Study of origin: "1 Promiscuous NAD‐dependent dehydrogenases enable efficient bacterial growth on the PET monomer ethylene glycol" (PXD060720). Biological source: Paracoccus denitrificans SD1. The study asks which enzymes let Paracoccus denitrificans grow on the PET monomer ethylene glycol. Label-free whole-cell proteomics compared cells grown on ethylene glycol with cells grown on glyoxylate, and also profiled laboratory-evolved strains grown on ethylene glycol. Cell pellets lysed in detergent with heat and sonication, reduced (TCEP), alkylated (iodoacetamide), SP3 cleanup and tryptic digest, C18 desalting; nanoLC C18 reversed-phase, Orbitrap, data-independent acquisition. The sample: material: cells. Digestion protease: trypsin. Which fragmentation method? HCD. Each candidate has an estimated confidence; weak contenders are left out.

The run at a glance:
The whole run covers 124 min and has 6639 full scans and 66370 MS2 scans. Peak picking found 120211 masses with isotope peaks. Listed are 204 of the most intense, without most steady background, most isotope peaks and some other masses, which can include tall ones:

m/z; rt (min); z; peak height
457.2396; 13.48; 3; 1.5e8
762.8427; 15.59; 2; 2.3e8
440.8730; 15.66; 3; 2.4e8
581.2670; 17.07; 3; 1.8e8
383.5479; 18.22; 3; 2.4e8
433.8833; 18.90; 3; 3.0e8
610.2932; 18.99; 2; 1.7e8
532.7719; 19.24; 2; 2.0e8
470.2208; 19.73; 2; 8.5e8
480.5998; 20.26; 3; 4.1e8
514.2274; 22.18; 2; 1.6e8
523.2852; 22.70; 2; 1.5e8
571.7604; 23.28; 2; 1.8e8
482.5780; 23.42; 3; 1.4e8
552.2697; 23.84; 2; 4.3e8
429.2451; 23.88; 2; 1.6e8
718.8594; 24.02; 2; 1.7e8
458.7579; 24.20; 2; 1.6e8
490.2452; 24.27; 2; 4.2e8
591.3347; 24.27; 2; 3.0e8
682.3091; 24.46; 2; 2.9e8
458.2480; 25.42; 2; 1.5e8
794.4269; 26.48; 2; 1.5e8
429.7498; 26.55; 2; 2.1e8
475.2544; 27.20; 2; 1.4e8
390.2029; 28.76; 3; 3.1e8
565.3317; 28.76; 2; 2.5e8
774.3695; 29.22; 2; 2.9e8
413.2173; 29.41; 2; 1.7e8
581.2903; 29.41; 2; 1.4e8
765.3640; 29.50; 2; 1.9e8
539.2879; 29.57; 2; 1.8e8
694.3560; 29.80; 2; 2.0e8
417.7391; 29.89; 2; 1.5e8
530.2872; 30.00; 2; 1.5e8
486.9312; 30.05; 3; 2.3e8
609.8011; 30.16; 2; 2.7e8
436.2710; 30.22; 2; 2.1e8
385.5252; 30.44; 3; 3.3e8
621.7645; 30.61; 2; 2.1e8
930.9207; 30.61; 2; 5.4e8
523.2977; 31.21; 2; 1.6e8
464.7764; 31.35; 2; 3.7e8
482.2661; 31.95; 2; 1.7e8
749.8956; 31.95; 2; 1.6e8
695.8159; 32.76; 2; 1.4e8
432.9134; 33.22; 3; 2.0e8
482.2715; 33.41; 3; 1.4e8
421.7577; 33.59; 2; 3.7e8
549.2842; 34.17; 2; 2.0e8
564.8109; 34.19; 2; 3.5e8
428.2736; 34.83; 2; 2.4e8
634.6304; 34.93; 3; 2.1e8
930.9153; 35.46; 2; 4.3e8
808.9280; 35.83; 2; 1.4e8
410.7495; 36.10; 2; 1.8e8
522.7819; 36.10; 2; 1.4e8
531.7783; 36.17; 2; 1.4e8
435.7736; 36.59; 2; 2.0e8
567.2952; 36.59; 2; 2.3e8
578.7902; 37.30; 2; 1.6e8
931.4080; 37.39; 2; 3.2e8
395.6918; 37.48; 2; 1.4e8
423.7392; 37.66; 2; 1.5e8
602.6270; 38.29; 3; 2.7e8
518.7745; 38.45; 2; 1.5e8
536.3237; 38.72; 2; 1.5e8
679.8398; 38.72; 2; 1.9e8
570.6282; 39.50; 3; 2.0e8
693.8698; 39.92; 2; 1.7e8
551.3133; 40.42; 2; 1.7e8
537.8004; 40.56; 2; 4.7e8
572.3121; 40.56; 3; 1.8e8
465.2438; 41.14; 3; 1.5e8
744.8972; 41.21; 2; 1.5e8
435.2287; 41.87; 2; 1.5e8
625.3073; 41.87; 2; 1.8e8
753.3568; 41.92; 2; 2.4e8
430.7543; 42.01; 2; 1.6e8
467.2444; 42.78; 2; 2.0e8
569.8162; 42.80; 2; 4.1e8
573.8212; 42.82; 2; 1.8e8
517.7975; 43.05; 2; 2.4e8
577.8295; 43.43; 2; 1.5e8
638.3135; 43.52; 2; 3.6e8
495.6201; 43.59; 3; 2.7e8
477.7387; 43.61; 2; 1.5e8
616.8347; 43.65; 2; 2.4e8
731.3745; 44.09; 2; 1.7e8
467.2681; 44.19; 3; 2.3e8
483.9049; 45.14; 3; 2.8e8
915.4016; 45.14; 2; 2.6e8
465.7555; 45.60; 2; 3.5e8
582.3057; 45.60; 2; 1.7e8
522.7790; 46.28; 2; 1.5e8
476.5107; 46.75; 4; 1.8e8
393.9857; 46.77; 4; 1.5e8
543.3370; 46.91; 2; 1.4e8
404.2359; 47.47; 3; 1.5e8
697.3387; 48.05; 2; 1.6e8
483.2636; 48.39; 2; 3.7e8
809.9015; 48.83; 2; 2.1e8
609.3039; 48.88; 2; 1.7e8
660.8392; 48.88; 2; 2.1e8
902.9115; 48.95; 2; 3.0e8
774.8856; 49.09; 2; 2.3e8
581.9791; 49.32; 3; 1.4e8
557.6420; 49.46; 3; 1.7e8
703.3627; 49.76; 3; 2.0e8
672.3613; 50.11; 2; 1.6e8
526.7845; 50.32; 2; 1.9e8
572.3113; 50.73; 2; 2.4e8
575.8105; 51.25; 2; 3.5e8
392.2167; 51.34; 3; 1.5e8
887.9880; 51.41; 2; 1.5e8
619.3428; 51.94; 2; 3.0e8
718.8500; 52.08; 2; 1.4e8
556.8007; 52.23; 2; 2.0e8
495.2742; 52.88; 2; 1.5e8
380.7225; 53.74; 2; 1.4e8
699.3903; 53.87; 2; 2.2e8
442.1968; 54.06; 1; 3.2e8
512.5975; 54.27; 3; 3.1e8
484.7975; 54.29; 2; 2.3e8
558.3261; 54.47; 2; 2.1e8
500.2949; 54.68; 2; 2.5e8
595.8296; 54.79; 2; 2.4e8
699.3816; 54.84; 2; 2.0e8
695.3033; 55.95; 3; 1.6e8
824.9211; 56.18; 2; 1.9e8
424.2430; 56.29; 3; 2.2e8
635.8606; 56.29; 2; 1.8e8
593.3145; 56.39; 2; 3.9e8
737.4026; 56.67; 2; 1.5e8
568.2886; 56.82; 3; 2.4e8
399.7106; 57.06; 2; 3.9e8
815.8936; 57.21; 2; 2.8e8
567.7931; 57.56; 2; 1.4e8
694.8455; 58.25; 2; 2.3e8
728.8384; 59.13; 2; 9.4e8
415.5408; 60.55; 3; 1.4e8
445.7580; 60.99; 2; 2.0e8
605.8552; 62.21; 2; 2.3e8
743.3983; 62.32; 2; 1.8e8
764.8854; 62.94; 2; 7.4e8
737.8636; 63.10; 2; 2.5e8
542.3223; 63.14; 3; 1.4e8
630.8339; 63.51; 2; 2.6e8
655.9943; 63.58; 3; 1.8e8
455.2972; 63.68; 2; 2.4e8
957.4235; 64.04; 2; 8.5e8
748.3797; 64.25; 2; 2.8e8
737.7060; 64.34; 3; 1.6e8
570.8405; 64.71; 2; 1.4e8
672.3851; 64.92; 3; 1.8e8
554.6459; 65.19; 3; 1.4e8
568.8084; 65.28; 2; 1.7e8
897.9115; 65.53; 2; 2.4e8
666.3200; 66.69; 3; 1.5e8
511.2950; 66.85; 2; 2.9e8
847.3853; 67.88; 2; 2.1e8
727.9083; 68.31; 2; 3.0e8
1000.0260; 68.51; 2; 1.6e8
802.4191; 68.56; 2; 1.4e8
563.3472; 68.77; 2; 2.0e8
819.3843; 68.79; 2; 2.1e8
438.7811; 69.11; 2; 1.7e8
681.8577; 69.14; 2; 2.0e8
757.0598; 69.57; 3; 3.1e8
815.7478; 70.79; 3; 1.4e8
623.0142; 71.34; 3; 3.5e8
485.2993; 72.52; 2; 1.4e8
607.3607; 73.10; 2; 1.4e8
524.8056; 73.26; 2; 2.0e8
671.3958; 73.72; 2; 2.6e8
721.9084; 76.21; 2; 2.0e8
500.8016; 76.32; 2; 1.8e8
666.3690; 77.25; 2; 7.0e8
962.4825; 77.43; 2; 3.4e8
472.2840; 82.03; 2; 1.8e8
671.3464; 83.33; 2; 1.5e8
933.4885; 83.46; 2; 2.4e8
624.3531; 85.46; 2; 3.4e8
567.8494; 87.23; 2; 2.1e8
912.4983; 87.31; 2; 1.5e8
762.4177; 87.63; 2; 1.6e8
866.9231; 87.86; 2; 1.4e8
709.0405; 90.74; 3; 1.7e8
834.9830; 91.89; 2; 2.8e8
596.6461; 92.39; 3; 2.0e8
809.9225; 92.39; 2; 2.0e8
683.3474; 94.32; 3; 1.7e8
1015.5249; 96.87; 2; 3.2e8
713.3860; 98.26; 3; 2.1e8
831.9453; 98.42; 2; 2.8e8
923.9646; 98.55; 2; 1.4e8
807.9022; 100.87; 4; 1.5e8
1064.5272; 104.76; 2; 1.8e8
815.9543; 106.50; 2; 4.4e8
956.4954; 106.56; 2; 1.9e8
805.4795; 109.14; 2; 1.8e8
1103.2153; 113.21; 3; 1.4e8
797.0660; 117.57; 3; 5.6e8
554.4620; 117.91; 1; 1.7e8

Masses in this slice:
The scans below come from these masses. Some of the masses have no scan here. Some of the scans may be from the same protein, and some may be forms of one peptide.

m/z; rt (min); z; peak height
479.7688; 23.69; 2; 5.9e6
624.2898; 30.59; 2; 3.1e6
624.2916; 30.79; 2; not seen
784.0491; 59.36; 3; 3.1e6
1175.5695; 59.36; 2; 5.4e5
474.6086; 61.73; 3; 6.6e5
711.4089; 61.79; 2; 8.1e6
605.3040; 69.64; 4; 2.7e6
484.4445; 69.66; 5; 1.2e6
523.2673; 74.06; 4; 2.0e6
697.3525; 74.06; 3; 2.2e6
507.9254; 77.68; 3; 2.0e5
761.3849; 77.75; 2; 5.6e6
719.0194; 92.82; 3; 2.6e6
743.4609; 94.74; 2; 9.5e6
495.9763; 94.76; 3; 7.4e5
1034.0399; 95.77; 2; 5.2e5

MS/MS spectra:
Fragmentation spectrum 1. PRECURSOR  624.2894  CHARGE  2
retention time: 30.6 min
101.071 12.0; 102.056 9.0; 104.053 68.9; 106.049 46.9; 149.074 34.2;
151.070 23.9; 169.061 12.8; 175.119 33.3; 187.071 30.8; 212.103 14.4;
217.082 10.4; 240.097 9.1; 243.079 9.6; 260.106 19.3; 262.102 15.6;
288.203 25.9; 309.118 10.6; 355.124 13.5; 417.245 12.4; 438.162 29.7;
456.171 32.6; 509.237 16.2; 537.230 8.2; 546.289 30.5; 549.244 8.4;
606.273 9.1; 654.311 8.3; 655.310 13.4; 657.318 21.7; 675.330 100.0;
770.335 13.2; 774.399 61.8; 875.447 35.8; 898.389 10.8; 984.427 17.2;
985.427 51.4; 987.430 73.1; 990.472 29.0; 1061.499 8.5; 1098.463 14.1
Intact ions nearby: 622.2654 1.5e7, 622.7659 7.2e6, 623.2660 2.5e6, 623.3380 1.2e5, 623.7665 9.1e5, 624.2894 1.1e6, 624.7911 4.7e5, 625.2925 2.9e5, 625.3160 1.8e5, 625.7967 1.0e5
Candidate sequences:
#1 EGADTVEEEIR, probability 99%
From: Peptidoglycan-binding domain 1 protein (Pden_1240, A1B1F1)
Identified fragments:
* 102.056 = a1+
* 169.061 = b2-H2O+
* 175.119 = y1+
* 187.071 = b2+
* 217.082 = internal-DT
* 240.097 = b3-H2O+
* 288.203 = y2+
* 355.124 = b4-H2O+
* 417.245 = y3+
* 456.171 = b5-H2O+
* 546.289 = y4+
* 657.318 = y5-H2O+
* 675.330 = y5+
* 774.399 = y6+
* 875.447 = y7+
* 990.472 = y8+

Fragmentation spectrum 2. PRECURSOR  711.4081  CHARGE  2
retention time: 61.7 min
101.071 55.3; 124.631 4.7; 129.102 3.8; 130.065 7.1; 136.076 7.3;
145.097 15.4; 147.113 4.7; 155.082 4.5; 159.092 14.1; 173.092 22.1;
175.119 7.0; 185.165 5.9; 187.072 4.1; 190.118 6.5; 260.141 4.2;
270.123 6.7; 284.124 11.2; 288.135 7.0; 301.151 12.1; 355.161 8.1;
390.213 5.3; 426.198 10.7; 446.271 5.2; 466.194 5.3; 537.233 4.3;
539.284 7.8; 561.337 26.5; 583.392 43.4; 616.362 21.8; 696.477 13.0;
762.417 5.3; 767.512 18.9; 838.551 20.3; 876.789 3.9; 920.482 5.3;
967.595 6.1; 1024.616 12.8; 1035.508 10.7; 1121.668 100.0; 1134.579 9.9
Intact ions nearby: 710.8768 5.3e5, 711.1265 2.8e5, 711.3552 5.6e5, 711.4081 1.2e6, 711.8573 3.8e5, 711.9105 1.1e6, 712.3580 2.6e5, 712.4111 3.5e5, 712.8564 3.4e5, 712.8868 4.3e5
Candidate sequences:
#1 TAQPGEAAIPVVLR, probability 99%
From: sn-glycerol-3-phosphate import ATP-binding protein UgpC (ugpC, A1B9Q7)
Identified fragments:
* 101.071 = imm Q
* 145.097 = a2+
* 155.082 = b2-H2O+
* 173.092 = b2+
* 175.119 = y1+
* 187.072 = internal-GE
* 284.124 = b3-NH3+
* 301.151 = b3+
* 355.161 = internal-PGEA
* 426.198 = internal-PGEAA
* 539.284 = internal-PGEAAI
* 561.337 = y11++
* 583.392 = y5+
* 616.362 = y12-H2O++
* 696.477 = y6+
* 767.512 = y7+
* 838.551 = y8+
* 967.595 = y9+
* 1024.616 = y10+
* 1121.668 = y11+

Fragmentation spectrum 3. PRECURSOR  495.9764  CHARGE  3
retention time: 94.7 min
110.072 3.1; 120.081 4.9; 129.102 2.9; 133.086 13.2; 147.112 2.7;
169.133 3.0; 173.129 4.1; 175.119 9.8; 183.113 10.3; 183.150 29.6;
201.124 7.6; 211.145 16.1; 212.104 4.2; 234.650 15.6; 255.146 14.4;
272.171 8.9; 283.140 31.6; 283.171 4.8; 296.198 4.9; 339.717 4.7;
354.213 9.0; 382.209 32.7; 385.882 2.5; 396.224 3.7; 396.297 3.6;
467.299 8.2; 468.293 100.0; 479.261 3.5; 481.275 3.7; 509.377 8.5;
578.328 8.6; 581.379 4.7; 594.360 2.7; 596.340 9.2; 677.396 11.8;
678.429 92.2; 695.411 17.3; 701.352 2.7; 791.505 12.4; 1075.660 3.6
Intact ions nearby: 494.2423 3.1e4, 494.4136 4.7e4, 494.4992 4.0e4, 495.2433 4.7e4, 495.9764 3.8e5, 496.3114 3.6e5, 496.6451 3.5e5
Candidate sequences:
#1 VTLPGGAVLPLPVPR, probability 99%
From: sn-glycerol-3-phosphate import ATP-binding protein UgpC (ugpC, A1B9Q7)
Identified fragments:
* 173.129 = a2+
* 175.119 = y1+
* 183.113 = b2-H2O+
* 183.150 = internal-LP-CO
* 201.124 = b2+
* 211.145 = internal-LP
* 212.104 = internal-PGG
* 234.650 = y4++
* 255.146 = y2-NH3+
* 272.171 = y2+
* 283.140 = internal-PGGA
* 296.198 = b3-H2O+
* 339.717 = y6++
* 354.213 = y3-NH3+
* 382.209 = internal-PGGAV
* 468.293 = y4+
* 578.328 = b7-H2O+
* 581.379 = y5+
* 596.340 = b7+
* 677.396 = b8-H2O+
* 678.429 = y6+
* 695.411 = b8+
* 791.505 = y7+
* 1075.660 = y11+

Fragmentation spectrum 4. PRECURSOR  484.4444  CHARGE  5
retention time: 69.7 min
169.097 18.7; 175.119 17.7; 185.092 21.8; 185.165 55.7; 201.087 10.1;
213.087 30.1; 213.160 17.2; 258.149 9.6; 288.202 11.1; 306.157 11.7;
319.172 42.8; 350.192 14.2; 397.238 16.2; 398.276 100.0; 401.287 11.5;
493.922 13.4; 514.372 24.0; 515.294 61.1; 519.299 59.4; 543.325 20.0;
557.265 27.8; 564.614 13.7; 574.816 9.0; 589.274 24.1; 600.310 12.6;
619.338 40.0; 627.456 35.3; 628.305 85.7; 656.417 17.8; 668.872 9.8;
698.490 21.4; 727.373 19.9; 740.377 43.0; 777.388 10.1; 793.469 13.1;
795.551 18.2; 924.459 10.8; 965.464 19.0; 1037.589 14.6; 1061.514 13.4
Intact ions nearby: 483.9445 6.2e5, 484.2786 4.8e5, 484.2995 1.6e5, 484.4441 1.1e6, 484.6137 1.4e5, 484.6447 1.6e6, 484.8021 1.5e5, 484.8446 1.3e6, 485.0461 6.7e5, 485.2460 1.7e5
Candidate sequences:
#1 GDRVEAVPDPAHLHFFDPVSGR, probability 90%
From: sn-glycerol-3-phosphate import ATP-binding protein UgpC (ugpC, A1B9Q7)
Identified fragments:
* 175.119 = y1+
* 258.149 = y5++
* 306.157 = internal-PAH
* 319.172 = y3+
* 493.922 = y13+++
* 515.294 = y5+
* 557.265 = b5+
* 564.614 = y15+++
* 600.310 = a6+
* 628.305 = b6+
* 727.373 = b7+
* 740.377 = y13++
* 777.388 = y7+
* 924.459 = y8+
* 1061.514 = y9+

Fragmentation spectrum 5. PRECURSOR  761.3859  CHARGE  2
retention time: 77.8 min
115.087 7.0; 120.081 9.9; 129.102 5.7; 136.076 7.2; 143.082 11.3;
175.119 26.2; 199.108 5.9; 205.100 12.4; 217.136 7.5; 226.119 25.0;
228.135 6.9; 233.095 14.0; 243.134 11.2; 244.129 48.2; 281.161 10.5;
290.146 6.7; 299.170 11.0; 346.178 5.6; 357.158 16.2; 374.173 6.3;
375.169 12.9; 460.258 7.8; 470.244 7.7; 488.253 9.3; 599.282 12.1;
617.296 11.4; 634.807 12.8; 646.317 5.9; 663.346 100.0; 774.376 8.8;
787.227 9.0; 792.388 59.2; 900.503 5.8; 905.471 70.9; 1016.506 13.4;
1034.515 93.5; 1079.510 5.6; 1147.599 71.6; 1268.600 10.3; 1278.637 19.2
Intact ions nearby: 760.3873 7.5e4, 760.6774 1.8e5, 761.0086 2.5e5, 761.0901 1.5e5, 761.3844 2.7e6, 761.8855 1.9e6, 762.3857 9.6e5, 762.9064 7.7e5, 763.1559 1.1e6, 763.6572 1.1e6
Candidate sequences:
#1 AATMLELEPYLDR, probability 99%
From: sn-glycerol-3-phosphate import ATP-binding protein UgpC (ugpC, A1B9Q7)
Identified fragments:
* 115.087 = a2+
* 136.076 = imm Y
* 143.082 = b2+
* 175.119 = y1+
* 205.100 = internal-TM-CO
* 226.119 = b3-H2O+
* 233.095 = internal-TM
* 243.134 = internal-LE
* 244.129 = b3+
* 290.146 = y2+
* 346.178 = internal-TML
* 357.158 = b4-H2O+
* 374.173 = internal-MLE
* 375.169 = b4+
* 460.258 = a5+
* 470.244 = b5-H2O+
* 488.253 = b5+
* 599.282 = b6-H2O+
* 617.296 = b6+
* 646.317 = y5-NH3+
* 663.346 = y5+
* 774.376 = y6-H2O+
* 792.388 = y6+
* 905.471 = y7+
* 1016.506 = y8-H2O+
* 1034.515 = y8+
* 1147.599 = y9+
* 1278.637 = y10+

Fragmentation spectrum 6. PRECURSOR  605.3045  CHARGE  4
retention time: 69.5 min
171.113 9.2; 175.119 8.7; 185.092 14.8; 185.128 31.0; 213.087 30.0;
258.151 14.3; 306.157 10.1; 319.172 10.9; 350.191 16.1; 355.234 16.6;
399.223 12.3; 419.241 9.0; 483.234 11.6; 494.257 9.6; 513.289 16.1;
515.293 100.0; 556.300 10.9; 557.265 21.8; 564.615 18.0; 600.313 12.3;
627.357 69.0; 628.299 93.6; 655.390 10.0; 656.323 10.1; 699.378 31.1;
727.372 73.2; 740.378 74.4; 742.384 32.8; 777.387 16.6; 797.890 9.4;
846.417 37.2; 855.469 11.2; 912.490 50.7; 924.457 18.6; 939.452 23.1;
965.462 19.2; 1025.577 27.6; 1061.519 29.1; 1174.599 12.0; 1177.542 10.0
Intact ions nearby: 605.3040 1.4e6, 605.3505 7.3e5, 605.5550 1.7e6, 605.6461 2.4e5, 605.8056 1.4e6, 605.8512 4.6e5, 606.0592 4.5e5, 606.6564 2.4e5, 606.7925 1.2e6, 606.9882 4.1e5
Same neutral mass as scan 4, in a different charge state and at about the same time. Recurring here: that scan's y3+, y5+, y5++, y7+, y8+, y9+, y13++ and y15+++.
Candidate sequences:
#1 GDRVEAVPDPAHLHFFDPVSGR, probability 99%
From: sn-glycerol-3-phosphate import ATP-binding protein UgpC (ugpC, A1B9Q7)
Identified fragments:
* 171.113 = internal-AV
* 175.119 = y1+
* 185.092 = internal-PD-CO
* 213.087 = internal-PD
* 258.151 = y5++
* 306.157 = internal-PAH
* 319.172 = y3+
* 399.223 = internal-VEAV
* 419.241 = internal-PAHL
* 515.293 = y5+
* 556.300 = internal-PAHLH
* 557.265 = b5+
* 564.615 = y15+++
* 600.313 = a6+
* 628.299 = b6+
* 699.378 = a7+
* 727.372 = b7+
* 740.378 = y13++
* 777.387 = y7+
* 797.890 = y14++
* 846.417 = y15++
* 924.457 = y8+
* 939.452 = b9+
* 1061.519 = y9+
* 1174.599 = y10+

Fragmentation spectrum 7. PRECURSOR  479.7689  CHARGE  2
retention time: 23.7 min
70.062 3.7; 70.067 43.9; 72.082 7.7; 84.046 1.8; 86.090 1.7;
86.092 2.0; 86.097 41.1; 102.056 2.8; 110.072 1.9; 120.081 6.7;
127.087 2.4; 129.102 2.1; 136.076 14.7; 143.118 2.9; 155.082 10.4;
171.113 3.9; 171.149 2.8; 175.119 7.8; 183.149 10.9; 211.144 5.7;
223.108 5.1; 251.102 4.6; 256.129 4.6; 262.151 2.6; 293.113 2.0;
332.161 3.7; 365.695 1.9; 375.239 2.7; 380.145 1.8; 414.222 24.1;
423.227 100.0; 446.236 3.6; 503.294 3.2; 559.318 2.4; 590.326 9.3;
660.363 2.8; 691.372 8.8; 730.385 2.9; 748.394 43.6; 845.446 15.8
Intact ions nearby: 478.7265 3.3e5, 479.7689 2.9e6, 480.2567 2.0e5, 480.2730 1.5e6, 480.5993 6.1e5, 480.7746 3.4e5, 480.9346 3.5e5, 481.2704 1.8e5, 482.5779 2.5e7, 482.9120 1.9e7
Candidate sequences:
#1 LPGTSQLSR, probability 99%
From: sn-glycerol-3-phosphate import ATP-binding protein UgpC (ugpC, A1B9Q7)
Identified fragments:
* 70.067 = imm P
* 86.097 = imm L/I
* 127.087 = internal-PG-CO
* 155.082 = internal-PG
* 175.119 = y1+
* 183.149 = a2+
* 211.144 = b2+
* 256.129 = internal-PGT
* 262.151 = y2+
* 365.695 = y7-H2O++
* 375.239 = y3+
* 414.222 = y8-H2O++
* 423.227 = y8++
* 503.294 = y4+
* 590.326 = y5+
* 691.372 = y6+
* 730.385 = y7-H2O+
* 748.394 = y7+
* 845.446 = y8+

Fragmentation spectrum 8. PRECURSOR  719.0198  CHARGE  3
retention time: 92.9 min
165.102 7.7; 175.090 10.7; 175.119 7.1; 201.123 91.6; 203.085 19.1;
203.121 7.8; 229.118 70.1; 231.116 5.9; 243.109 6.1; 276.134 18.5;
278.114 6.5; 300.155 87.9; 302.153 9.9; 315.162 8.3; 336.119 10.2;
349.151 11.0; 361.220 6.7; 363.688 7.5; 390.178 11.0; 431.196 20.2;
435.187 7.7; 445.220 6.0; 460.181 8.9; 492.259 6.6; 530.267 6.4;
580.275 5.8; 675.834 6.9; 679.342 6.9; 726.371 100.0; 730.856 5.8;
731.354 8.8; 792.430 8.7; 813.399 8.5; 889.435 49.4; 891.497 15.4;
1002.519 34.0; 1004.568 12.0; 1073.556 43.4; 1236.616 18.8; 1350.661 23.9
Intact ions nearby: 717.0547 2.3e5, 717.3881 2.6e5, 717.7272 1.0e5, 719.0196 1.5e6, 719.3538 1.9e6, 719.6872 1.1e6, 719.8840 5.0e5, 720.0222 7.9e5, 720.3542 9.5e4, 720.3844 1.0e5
Candidate sequences:
#1 DIAMVFQNYALYPHMSVR, probability 99%
From: sn-glycerol-3-phosphate import ATP-binding protein UgpC (ugpC, A1B9Q7)
Identified fragments:
* 175.090 = internal-AM-CO
* 175.119 = y1+
* 201.123 = a2+
* 203.085 = internal-AM
* 203.121 = internal-MV-CO
* 229.118 = b2+
* 231.116 = internal-MV
* 243.109 = internal-QN
* 276.134 = internal-FQ
* 278.114 = internal-NY
* 300.155 = b3+
* 302.153 = internal-AMV
* 315.162 = y5++
* 349.151 = internal-NYA
* 361.220 = y3+
* 363.688 = y6++
* 390.178 = internal-FQN
* 431.196 = b4+
* 445.220 = y7++
* 492.259 = y4+
* 530.267 = b5+
* 675.834 = y11++
* 726.371 = y6+
* 730.856 = y12-H2O++
* 731.354 = y12-NH3++
* 813.399 = y13++
* 889.435 = y7+
* 1002.519 = y8+
* 1073.556 = y9+
* 1236.616 = y10+
* 1350.661 = y11+
Probably co-isolated: GYDVIVIVSAMSGK (2+), giving b3+ 336.119, b4+ 435.187, y6+ 580.275, y7+ 679.342, y8+ 792.430, y9+ 891.497

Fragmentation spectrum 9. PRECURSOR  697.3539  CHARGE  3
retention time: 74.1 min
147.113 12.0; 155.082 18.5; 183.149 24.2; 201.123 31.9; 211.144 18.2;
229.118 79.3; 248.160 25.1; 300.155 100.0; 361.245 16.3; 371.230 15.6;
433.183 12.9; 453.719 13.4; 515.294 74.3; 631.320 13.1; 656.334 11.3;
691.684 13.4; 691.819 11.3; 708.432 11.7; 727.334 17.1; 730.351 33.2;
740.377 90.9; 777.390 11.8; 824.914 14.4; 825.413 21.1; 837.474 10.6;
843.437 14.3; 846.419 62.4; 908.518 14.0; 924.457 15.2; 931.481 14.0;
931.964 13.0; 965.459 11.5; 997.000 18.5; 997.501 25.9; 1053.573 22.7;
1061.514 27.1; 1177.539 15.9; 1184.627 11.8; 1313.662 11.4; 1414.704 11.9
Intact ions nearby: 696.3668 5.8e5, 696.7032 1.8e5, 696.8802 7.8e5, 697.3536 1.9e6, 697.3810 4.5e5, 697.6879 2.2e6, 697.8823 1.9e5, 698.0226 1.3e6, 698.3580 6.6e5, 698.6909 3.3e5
Against scan 4, the neutral mass is about 328.15 Da lighter. Recurring here: that scan's y5+, y7+, y8+, y9+ and y13++. Moved by the same mass: that scan's b5+ to 229.118 (b2+ here), b6+ to 300.155 (b3+ here).
Candidate sequences:
#1 VEAVPDPAHLHFFDPVSGR, probability 99%
From: sn-glycerol-3-phosphate import ATP-binding protein UgpC (ugpC, A1B9Q7)
Identified fragments:
* 201.123 = a2+
* 229.118 = b2+
* 300.155 = b3+
* 515.294 = y5+
* 631.320 = internal-PDPAHL
* 656.334 = y11++
* 691.684 = precursor-NH3+++
* 740.377 = y13++
* 777.390 = y7+
* 846.419 = y15++
* 924.457 = y8+
* 1061.514 = y9+
* 1313.662 = b12+

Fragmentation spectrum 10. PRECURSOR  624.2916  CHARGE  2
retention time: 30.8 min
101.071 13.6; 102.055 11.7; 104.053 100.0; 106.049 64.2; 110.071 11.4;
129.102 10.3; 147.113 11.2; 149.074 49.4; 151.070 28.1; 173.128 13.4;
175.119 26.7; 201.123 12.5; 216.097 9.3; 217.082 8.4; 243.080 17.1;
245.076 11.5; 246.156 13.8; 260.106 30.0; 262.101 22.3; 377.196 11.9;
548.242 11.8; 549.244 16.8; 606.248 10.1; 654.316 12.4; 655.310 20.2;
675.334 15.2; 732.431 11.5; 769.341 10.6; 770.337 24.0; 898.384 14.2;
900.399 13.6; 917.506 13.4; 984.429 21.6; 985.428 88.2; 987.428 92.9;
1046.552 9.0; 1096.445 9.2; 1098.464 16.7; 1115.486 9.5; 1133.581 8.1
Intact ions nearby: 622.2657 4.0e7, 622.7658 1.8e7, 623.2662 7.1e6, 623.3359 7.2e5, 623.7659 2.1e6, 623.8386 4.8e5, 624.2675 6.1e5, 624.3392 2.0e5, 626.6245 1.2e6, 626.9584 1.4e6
Candidate sequences:
#1 EGADTVEEEIR, probability 60%
From: Peptidoglycan-binding domain 1 protein (Pden_1240, A1B1F1), if the peptide is right
Identified fragments:
* 102.055 = a1+
* 175.119 = y1+
* 675.334 = y5+

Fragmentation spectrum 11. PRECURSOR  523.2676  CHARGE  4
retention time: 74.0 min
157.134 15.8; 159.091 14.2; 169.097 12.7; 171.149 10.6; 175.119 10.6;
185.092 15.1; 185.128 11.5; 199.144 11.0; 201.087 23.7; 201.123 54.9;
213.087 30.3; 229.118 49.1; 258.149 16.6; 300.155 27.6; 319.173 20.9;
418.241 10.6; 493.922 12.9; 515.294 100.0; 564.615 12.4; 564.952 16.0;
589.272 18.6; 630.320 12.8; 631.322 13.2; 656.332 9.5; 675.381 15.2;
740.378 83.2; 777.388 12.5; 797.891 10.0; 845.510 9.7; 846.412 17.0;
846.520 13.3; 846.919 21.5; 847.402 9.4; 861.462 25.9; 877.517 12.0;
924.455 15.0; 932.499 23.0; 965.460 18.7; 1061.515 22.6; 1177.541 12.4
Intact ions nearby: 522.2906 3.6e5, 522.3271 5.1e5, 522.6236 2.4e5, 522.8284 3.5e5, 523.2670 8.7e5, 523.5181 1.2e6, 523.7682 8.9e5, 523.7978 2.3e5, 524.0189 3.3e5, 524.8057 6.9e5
Same neutral mass as scan 9, at another charge and at about the same time. Shared peaks include scan 9's b3+, y5+, y7+, y8+, y9+, y11++, y13++ and y15++.
Candidate sequences:
#1 VEAVPDPAHLHFFDPVSGR, probability 99%
From: sn-glycerol-3-phosphate import ATP-binding protein UgpC (ugpC, A1B9Q7)
Identified fragments:
* 169.097 = internal-PA
* 175.119 = y1+
* 185.092 = internal-PD-CO
* 201.087 = internal-EA
* 201.123 = a2+
* 213.087 = internal-PD
* 229.118 = b2+
* 258.149 = y5++
* 300.155 = b3+
* 319.173 = y3+
* 418.241 = y4+
* 493.922 = y13+++
* 515.294 = y5+
* 564.615 = y15+++
* 564.952 = y15+++ isotope
* 630.320 = y6+
* 631.322 = internal-PDPAHL
* 656.332 = y11++
* 740.378 = y13++
* 777.388 = y7+
* 797.891 = y14++
* 846.412 = y15++
* 846.919 = y15++ isotope
* 924.455 = y8+
* 1061.515 = y9+

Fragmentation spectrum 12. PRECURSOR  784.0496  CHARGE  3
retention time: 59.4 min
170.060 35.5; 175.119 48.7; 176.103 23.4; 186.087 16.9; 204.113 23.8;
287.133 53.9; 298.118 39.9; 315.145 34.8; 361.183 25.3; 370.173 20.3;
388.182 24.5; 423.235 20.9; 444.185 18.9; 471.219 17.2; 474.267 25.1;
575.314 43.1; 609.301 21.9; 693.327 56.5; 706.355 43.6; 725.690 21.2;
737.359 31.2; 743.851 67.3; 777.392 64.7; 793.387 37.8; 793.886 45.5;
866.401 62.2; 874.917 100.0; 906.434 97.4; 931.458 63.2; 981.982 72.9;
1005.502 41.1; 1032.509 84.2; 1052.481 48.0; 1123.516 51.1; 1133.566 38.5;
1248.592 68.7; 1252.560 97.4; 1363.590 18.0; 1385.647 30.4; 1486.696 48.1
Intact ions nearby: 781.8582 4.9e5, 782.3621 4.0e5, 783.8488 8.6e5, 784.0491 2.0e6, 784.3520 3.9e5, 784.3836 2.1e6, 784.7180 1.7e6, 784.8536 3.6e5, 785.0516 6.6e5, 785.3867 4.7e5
Candidate sequences:
#1 TGQTTLYVTHDQVEAMTLADR, probability 99%
From: sn-glycerol-3-phosphate import ATP-binding protein UgpC (ugpC, A1B9Q7)
Identified fragments:
* 175.119 = y1+
* 186.087 = internal-GQ
* 287.133 = b3+
* 361.183 = y3+
* 370.173 = b4-H2O+
* 388.182 = b4+
* 471.219 = b5-H2O+
* 474.267 = y4+
* 575.314 = y5+
* 693.327 = y12++
* 706.355 = y6+
* 743.851 = y13++
* 777.392 = y7+
* 793.387 = y14++
* 793.886 = y14++ isotope
* 866.401 = y15-NH3++
* 874.917 = y15++
* 906.434 = y8+
* 931.458 = y16++
* 981.982 = y17++
* 1005.502 = y9+
* 1032.509 = y18++
* 1133.566 = y10+
* 1248.592 = y11+
* 1385.647 = y12+
* 1486.696 = y13+
Probably co-isolated: WQEAWEQADTFR (2+), giving b2+ 315.145, y3+ 423.235, b3+ 444.185, y5+ 609.301, y6+ 737.359, y8+ 1052.481, y9+ 1123.516, y10+ 1252.560

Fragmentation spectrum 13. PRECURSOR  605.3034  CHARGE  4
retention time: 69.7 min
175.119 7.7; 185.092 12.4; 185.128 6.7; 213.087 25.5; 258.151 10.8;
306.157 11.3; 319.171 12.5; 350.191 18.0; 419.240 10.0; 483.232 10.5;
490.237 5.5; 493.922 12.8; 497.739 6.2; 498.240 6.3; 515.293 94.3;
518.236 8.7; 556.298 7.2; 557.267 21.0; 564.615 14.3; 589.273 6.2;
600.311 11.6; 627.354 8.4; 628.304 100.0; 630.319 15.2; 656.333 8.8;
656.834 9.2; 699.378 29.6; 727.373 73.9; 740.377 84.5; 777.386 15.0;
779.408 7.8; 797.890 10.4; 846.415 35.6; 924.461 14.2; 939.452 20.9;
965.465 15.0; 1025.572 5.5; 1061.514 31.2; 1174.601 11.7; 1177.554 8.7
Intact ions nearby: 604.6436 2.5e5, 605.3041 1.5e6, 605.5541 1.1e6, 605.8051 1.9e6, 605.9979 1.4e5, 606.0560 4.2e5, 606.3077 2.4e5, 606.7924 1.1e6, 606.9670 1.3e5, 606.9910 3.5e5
Same neutral mass as scan 4, at another charge and at about the same time. Recurring here: scan 4's y5+, y5++, y7+, y8+, y9+, y13++, y13+++ and y15+++.
Candidate sequences:
#1 GDRVEAVPDPAHLHFFDPVSGR, probability 99%
From: sn-glycerol-3-phosphate import ATP-binding protein UgpC (ugpC, A1B9Q7)
Identified fragments:
* 175.119 = y1+
* 185.092 = internal-PD-CO
* 213.087 = internal-PD
* 258.151 = y5++
* 306.157 = internal-PAH
* 319.171 = y3+
* 419.240 = internal-PAHL
* 493.922 = y13+++
* 515.293 = y5+
* 518.236 = internal-PDPAH
* 556.298 = internal-PAHLH
* 557.267 = b5+
* 564.615 = y15+++
* 600.311 = a6+
* 628.304 = b6+
* 630.319 = y6+
* 656.333 = y11++
* 656.834 = y11++ isotope
* 699.378 = a7+
* 727.373 = b7+
* 740.377 = y13++
* 777.386 = y7+
* 797.890 = y14++
* 846.415 = y15++
* 924.461 = y8+
* 939.452 = b9+
* 1061.514 = y9+
* 1174.601 = y10+

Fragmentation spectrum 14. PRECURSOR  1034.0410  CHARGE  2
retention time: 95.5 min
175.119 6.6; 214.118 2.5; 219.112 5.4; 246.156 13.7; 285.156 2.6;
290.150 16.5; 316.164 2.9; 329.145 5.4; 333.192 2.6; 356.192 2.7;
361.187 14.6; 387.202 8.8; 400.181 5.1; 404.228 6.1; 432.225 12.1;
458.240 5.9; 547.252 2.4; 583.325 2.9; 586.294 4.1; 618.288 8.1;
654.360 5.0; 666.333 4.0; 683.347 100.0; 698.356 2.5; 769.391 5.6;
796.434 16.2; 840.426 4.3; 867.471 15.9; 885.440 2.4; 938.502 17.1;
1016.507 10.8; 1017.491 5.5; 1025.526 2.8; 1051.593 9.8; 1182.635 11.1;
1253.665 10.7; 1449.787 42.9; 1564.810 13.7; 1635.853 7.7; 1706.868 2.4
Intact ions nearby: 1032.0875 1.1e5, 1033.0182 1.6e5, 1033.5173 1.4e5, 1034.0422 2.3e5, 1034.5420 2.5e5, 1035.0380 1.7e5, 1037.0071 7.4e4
Candidate sequences:
#1 AFAAAADPVAMLAALPPQDAR, probability 99%
From: Peptidoglycan-binding domain 1 protein (Pden_1240, A1B1F1)
Identified fragments:
* 175.119 = y1+
* 214.118 = internal-AAA
* 219.112 = b2+
* 246.156 = y2+
* 285.156 = internal-AAAA
* 290.150 = b3+
* 329.145 = internal-AAAD
* 333.192 = a4+
* 361.187 = b4+
* 404.228 = a5+
* 432.225 = b5+
* 583.325 = internal-PVAMLA
* 586.294 = y5+
* 618.288 = b7+
* 683.347 = y6+
* 796.434 = y7+
* 867.471 = y8+
* 885.440 = b10+
* 938.502 = y9+
* 1025.526 = precursor-NH3++
* 1051.593 = y10+
* 1182.635 = y11+
* 1253.665 = y12+
* 1449.787 = y14+
* 1564.810 = y15+
* 1635.853 = y16+
* 1706.868 = b18+

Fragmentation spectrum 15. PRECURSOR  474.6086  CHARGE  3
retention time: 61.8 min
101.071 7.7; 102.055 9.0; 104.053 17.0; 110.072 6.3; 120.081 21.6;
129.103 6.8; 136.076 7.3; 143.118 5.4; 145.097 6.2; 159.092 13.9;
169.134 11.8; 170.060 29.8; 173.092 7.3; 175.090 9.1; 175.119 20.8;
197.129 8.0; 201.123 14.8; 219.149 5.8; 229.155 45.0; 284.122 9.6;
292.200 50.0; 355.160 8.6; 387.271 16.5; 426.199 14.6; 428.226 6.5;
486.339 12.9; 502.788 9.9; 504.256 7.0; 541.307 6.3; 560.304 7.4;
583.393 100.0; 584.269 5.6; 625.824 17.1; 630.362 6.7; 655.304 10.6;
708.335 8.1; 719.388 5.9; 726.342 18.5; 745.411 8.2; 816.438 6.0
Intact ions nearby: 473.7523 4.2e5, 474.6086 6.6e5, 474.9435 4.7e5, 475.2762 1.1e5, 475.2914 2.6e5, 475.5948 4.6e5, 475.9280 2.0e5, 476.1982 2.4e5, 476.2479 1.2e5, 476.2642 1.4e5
Same neutral mass as scan 2, in a different charge state and at about the same time. Recurring here: that scan's b2+, y1+ and y5+.
Candidate sequences:
#1 TAQPGEAAIPVVLR, probability 99%
From: sn-glycerol-3-phosphate import ATP-binding protein UgpC (ugpC, A1B9Q7)
Identified fragments:
* 101.071 = imm Q
* 102.055 = imm E
* 145.097 = a2+
* 169.134 = internal-PV-CO
* 173.092 = b2+
* 175.119 = y1+
* 197.129 = internal-PV
* 284.122 = b3-NH3+
* 292.200 = y5++
* 355.160 = internal-PGEA
* 387.271 = y3+
* 426.199 = internal-PGEAA
* 486.339 = y4+
* 583.393 = y5+
* 584.269 = b6+
* 655.304 = b7+
* 708.335 = b8-H2O+
* 726.342 = b8+

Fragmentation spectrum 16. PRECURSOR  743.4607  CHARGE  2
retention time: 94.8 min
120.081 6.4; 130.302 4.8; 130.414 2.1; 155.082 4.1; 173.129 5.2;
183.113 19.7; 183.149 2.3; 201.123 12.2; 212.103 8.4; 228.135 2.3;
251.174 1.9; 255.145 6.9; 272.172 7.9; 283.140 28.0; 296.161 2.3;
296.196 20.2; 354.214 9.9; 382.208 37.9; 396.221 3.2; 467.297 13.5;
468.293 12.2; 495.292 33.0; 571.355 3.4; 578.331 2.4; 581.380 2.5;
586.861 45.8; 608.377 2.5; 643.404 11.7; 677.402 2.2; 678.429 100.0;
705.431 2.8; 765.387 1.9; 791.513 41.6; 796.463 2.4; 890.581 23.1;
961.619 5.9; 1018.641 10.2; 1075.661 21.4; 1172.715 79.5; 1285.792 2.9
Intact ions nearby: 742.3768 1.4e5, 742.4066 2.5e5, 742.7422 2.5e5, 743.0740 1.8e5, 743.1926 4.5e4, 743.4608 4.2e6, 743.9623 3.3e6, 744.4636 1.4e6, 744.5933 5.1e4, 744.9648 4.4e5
The same neutral mass as scan 3, in a different charge state and at about the same time. The peaks in common include scan 3's b2+, y2+, y4+, y5+, y6+, y7+ and y11+.
Candidate sequences:
#1 VTLPGGAVLPLPVPR, probability 99%
From: sn-glycerol-3-phosphate import ATP-binding protein UgpC (ugpC, A1B9Q7)
Identified fragments:
* 155.082 = internal-PG
* 173.129 = a2+
* 183.113 = b2-H2O+
* 201.123 = b2+
* 212.103 = internal-PGG
* 228.135 = internal-GAV
* 255.145 = y2-NH3+
* 272.172 = y2+
* 283.140 = internal-PGGA
* 296.196 = b3-H2O+
* 354.214 = y3-NH3+
* 382.208 = internal-PGGAV
* 468.293 = y4+
* 495.292 = internal-PGGAVL
* 578.331 = b7-H2O+
* 581.380 = y5+
* 586.861 = y12++
* 643.404 = y13++
* 677.402 = b8-H2O+
* 678.429 = y6+
* 791.513 = y7+
* 890.581 = y8+
* 961.619 = y9+
* 1075.661 = y11+
* 1172.715 = y12+
* 1285.792 = y13+

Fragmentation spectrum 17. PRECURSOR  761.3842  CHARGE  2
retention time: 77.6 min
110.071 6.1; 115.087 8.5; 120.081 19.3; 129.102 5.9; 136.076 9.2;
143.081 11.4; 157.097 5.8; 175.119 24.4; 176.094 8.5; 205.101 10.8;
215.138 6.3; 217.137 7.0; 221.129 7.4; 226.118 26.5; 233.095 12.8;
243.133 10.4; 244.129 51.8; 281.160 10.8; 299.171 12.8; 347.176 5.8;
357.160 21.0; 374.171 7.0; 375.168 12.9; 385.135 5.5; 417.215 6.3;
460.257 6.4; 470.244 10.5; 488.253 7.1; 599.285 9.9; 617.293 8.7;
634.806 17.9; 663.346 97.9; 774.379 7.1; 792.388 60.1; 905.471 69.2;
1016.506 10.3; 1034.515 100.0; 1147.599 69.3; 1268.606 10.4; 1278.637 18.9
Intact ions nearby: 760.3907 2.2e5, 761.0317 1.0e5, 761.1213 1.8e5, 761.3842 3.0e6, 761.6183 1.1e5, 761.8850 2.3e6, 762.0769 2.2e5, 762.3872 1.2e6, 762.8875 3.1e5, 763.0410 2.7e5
Same precursor as scan 5 and at about the same time. Shared peaks include scan 5's b6+, y1+, y5+, y6+, y7+, y8+, y9+ and y10+.
Candidate sequences:
#1 AATMLELEPYLDR, probability 99%
From: sn-glycerol-3-phosphate import ATP-binding protein UgpC (ugpC, A1B9Q7)
Identified fragments:
* 115.087 = a2+
* 136.076 = imm Y
* 143.081 = b2+
* 175.119 = y1+
* 205.101 = internal-TM-CO
* 215.138 = internal-LE-CO
* 226.118 = b3-H2O+
* 233.095 = internal-TM
* 243.133 = internal-LE
* 244.129 = b3+
* 347.176 = a4+
* 357.160 = b4-H2O+
* 374.171 = internal-MLE
* 375.168 = b4+
* 417.215 = internal-ATML
* 460.257 = a5+
* 470.244 = b5-H2O+
* 488.253 = b5+
* 599.285 = b6-H2O+
* 617.293 = b6+
* 663.346 = y5+
* 774.379 = y6-H2O+
* 792.388 = y6+
* 905.471 = y7+
* 1016.506 = y8-H2O+
* 1034.515 = y8+
* 1147.599 = y9+
* 1278.637 = y10+

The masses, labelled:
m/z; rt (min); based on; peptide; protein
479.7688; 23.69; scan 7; LPGTSQLSR; ugpC
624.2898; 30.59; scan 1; EGADTVEEEIR; Peptidoglycan-binding domain 1 protein (A1B1F1)
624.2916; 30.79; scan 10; EGADTVEEEIR (uncertain); Peptidoglycan-binding domain 1 protein (A1B1F1), if the peptide is right
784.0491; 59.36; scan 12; TGQTTLYVTHDQVEAMTLADR; ugpC
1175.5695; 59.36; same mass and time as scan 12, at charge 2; TGQTTLYVTHDQVEAMTLADR; ugpC
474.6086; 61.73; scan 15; TAQPGEAAIPVVLR; ugpC
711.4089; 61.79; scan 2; TAQPGEAAIPVVLR; ugpC
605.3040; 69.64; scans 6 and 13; GDRVEAVPDPAHLHFFDPVSGR; ugpC
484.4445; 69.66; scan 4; GDRVEAVPDPAHLHFFDPVSGR; ugpC
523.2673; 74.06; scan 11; VEAVPDPAHLHFFDPVSGR; ugpC
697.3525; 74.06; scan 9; VEAVPDPAHLHFFDPVSGR; ugpC
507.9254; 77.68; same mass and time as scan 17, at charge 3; AATMLELEPYLDR; ugpC
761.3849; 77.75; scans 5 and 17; AATMLELEPYLDR; ugpC
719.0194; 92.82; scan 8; DIAMVFQNYALYPHMSVR; ugpC
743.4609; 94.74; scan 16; VTLPGGAVLPLPVPR; ugpC
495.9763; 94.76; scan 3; VTLPGGAVLPLPVPR; ugpC
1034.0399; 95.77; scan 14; AFAAAADPVAMLAALPPQDAR; Peptidoglycan-binding domain 1 protein (A1B1F1)

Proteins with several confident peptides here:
- Scans 1 and 14: 2 peptides of Peptidoglycan-binding domain 1 protein (Pden_1240, A1B1F1). These scans cover residues 104-114 and 155-175 of its 535 residues. Scan 10 may belong here too.
- Scans 2, 3, 4, 5, 6, 7, 8, 9, 11, 12, 13, 15, 16 and 17: 8 peptides of sn-glycerol-3-phosphate import ATP-binding protein UgpC (ugpC, A1B9Q7). These scans cover residues 76-93, 117-129, 183-203, 251-265, 280-293 and 319-349 of its 353 residues.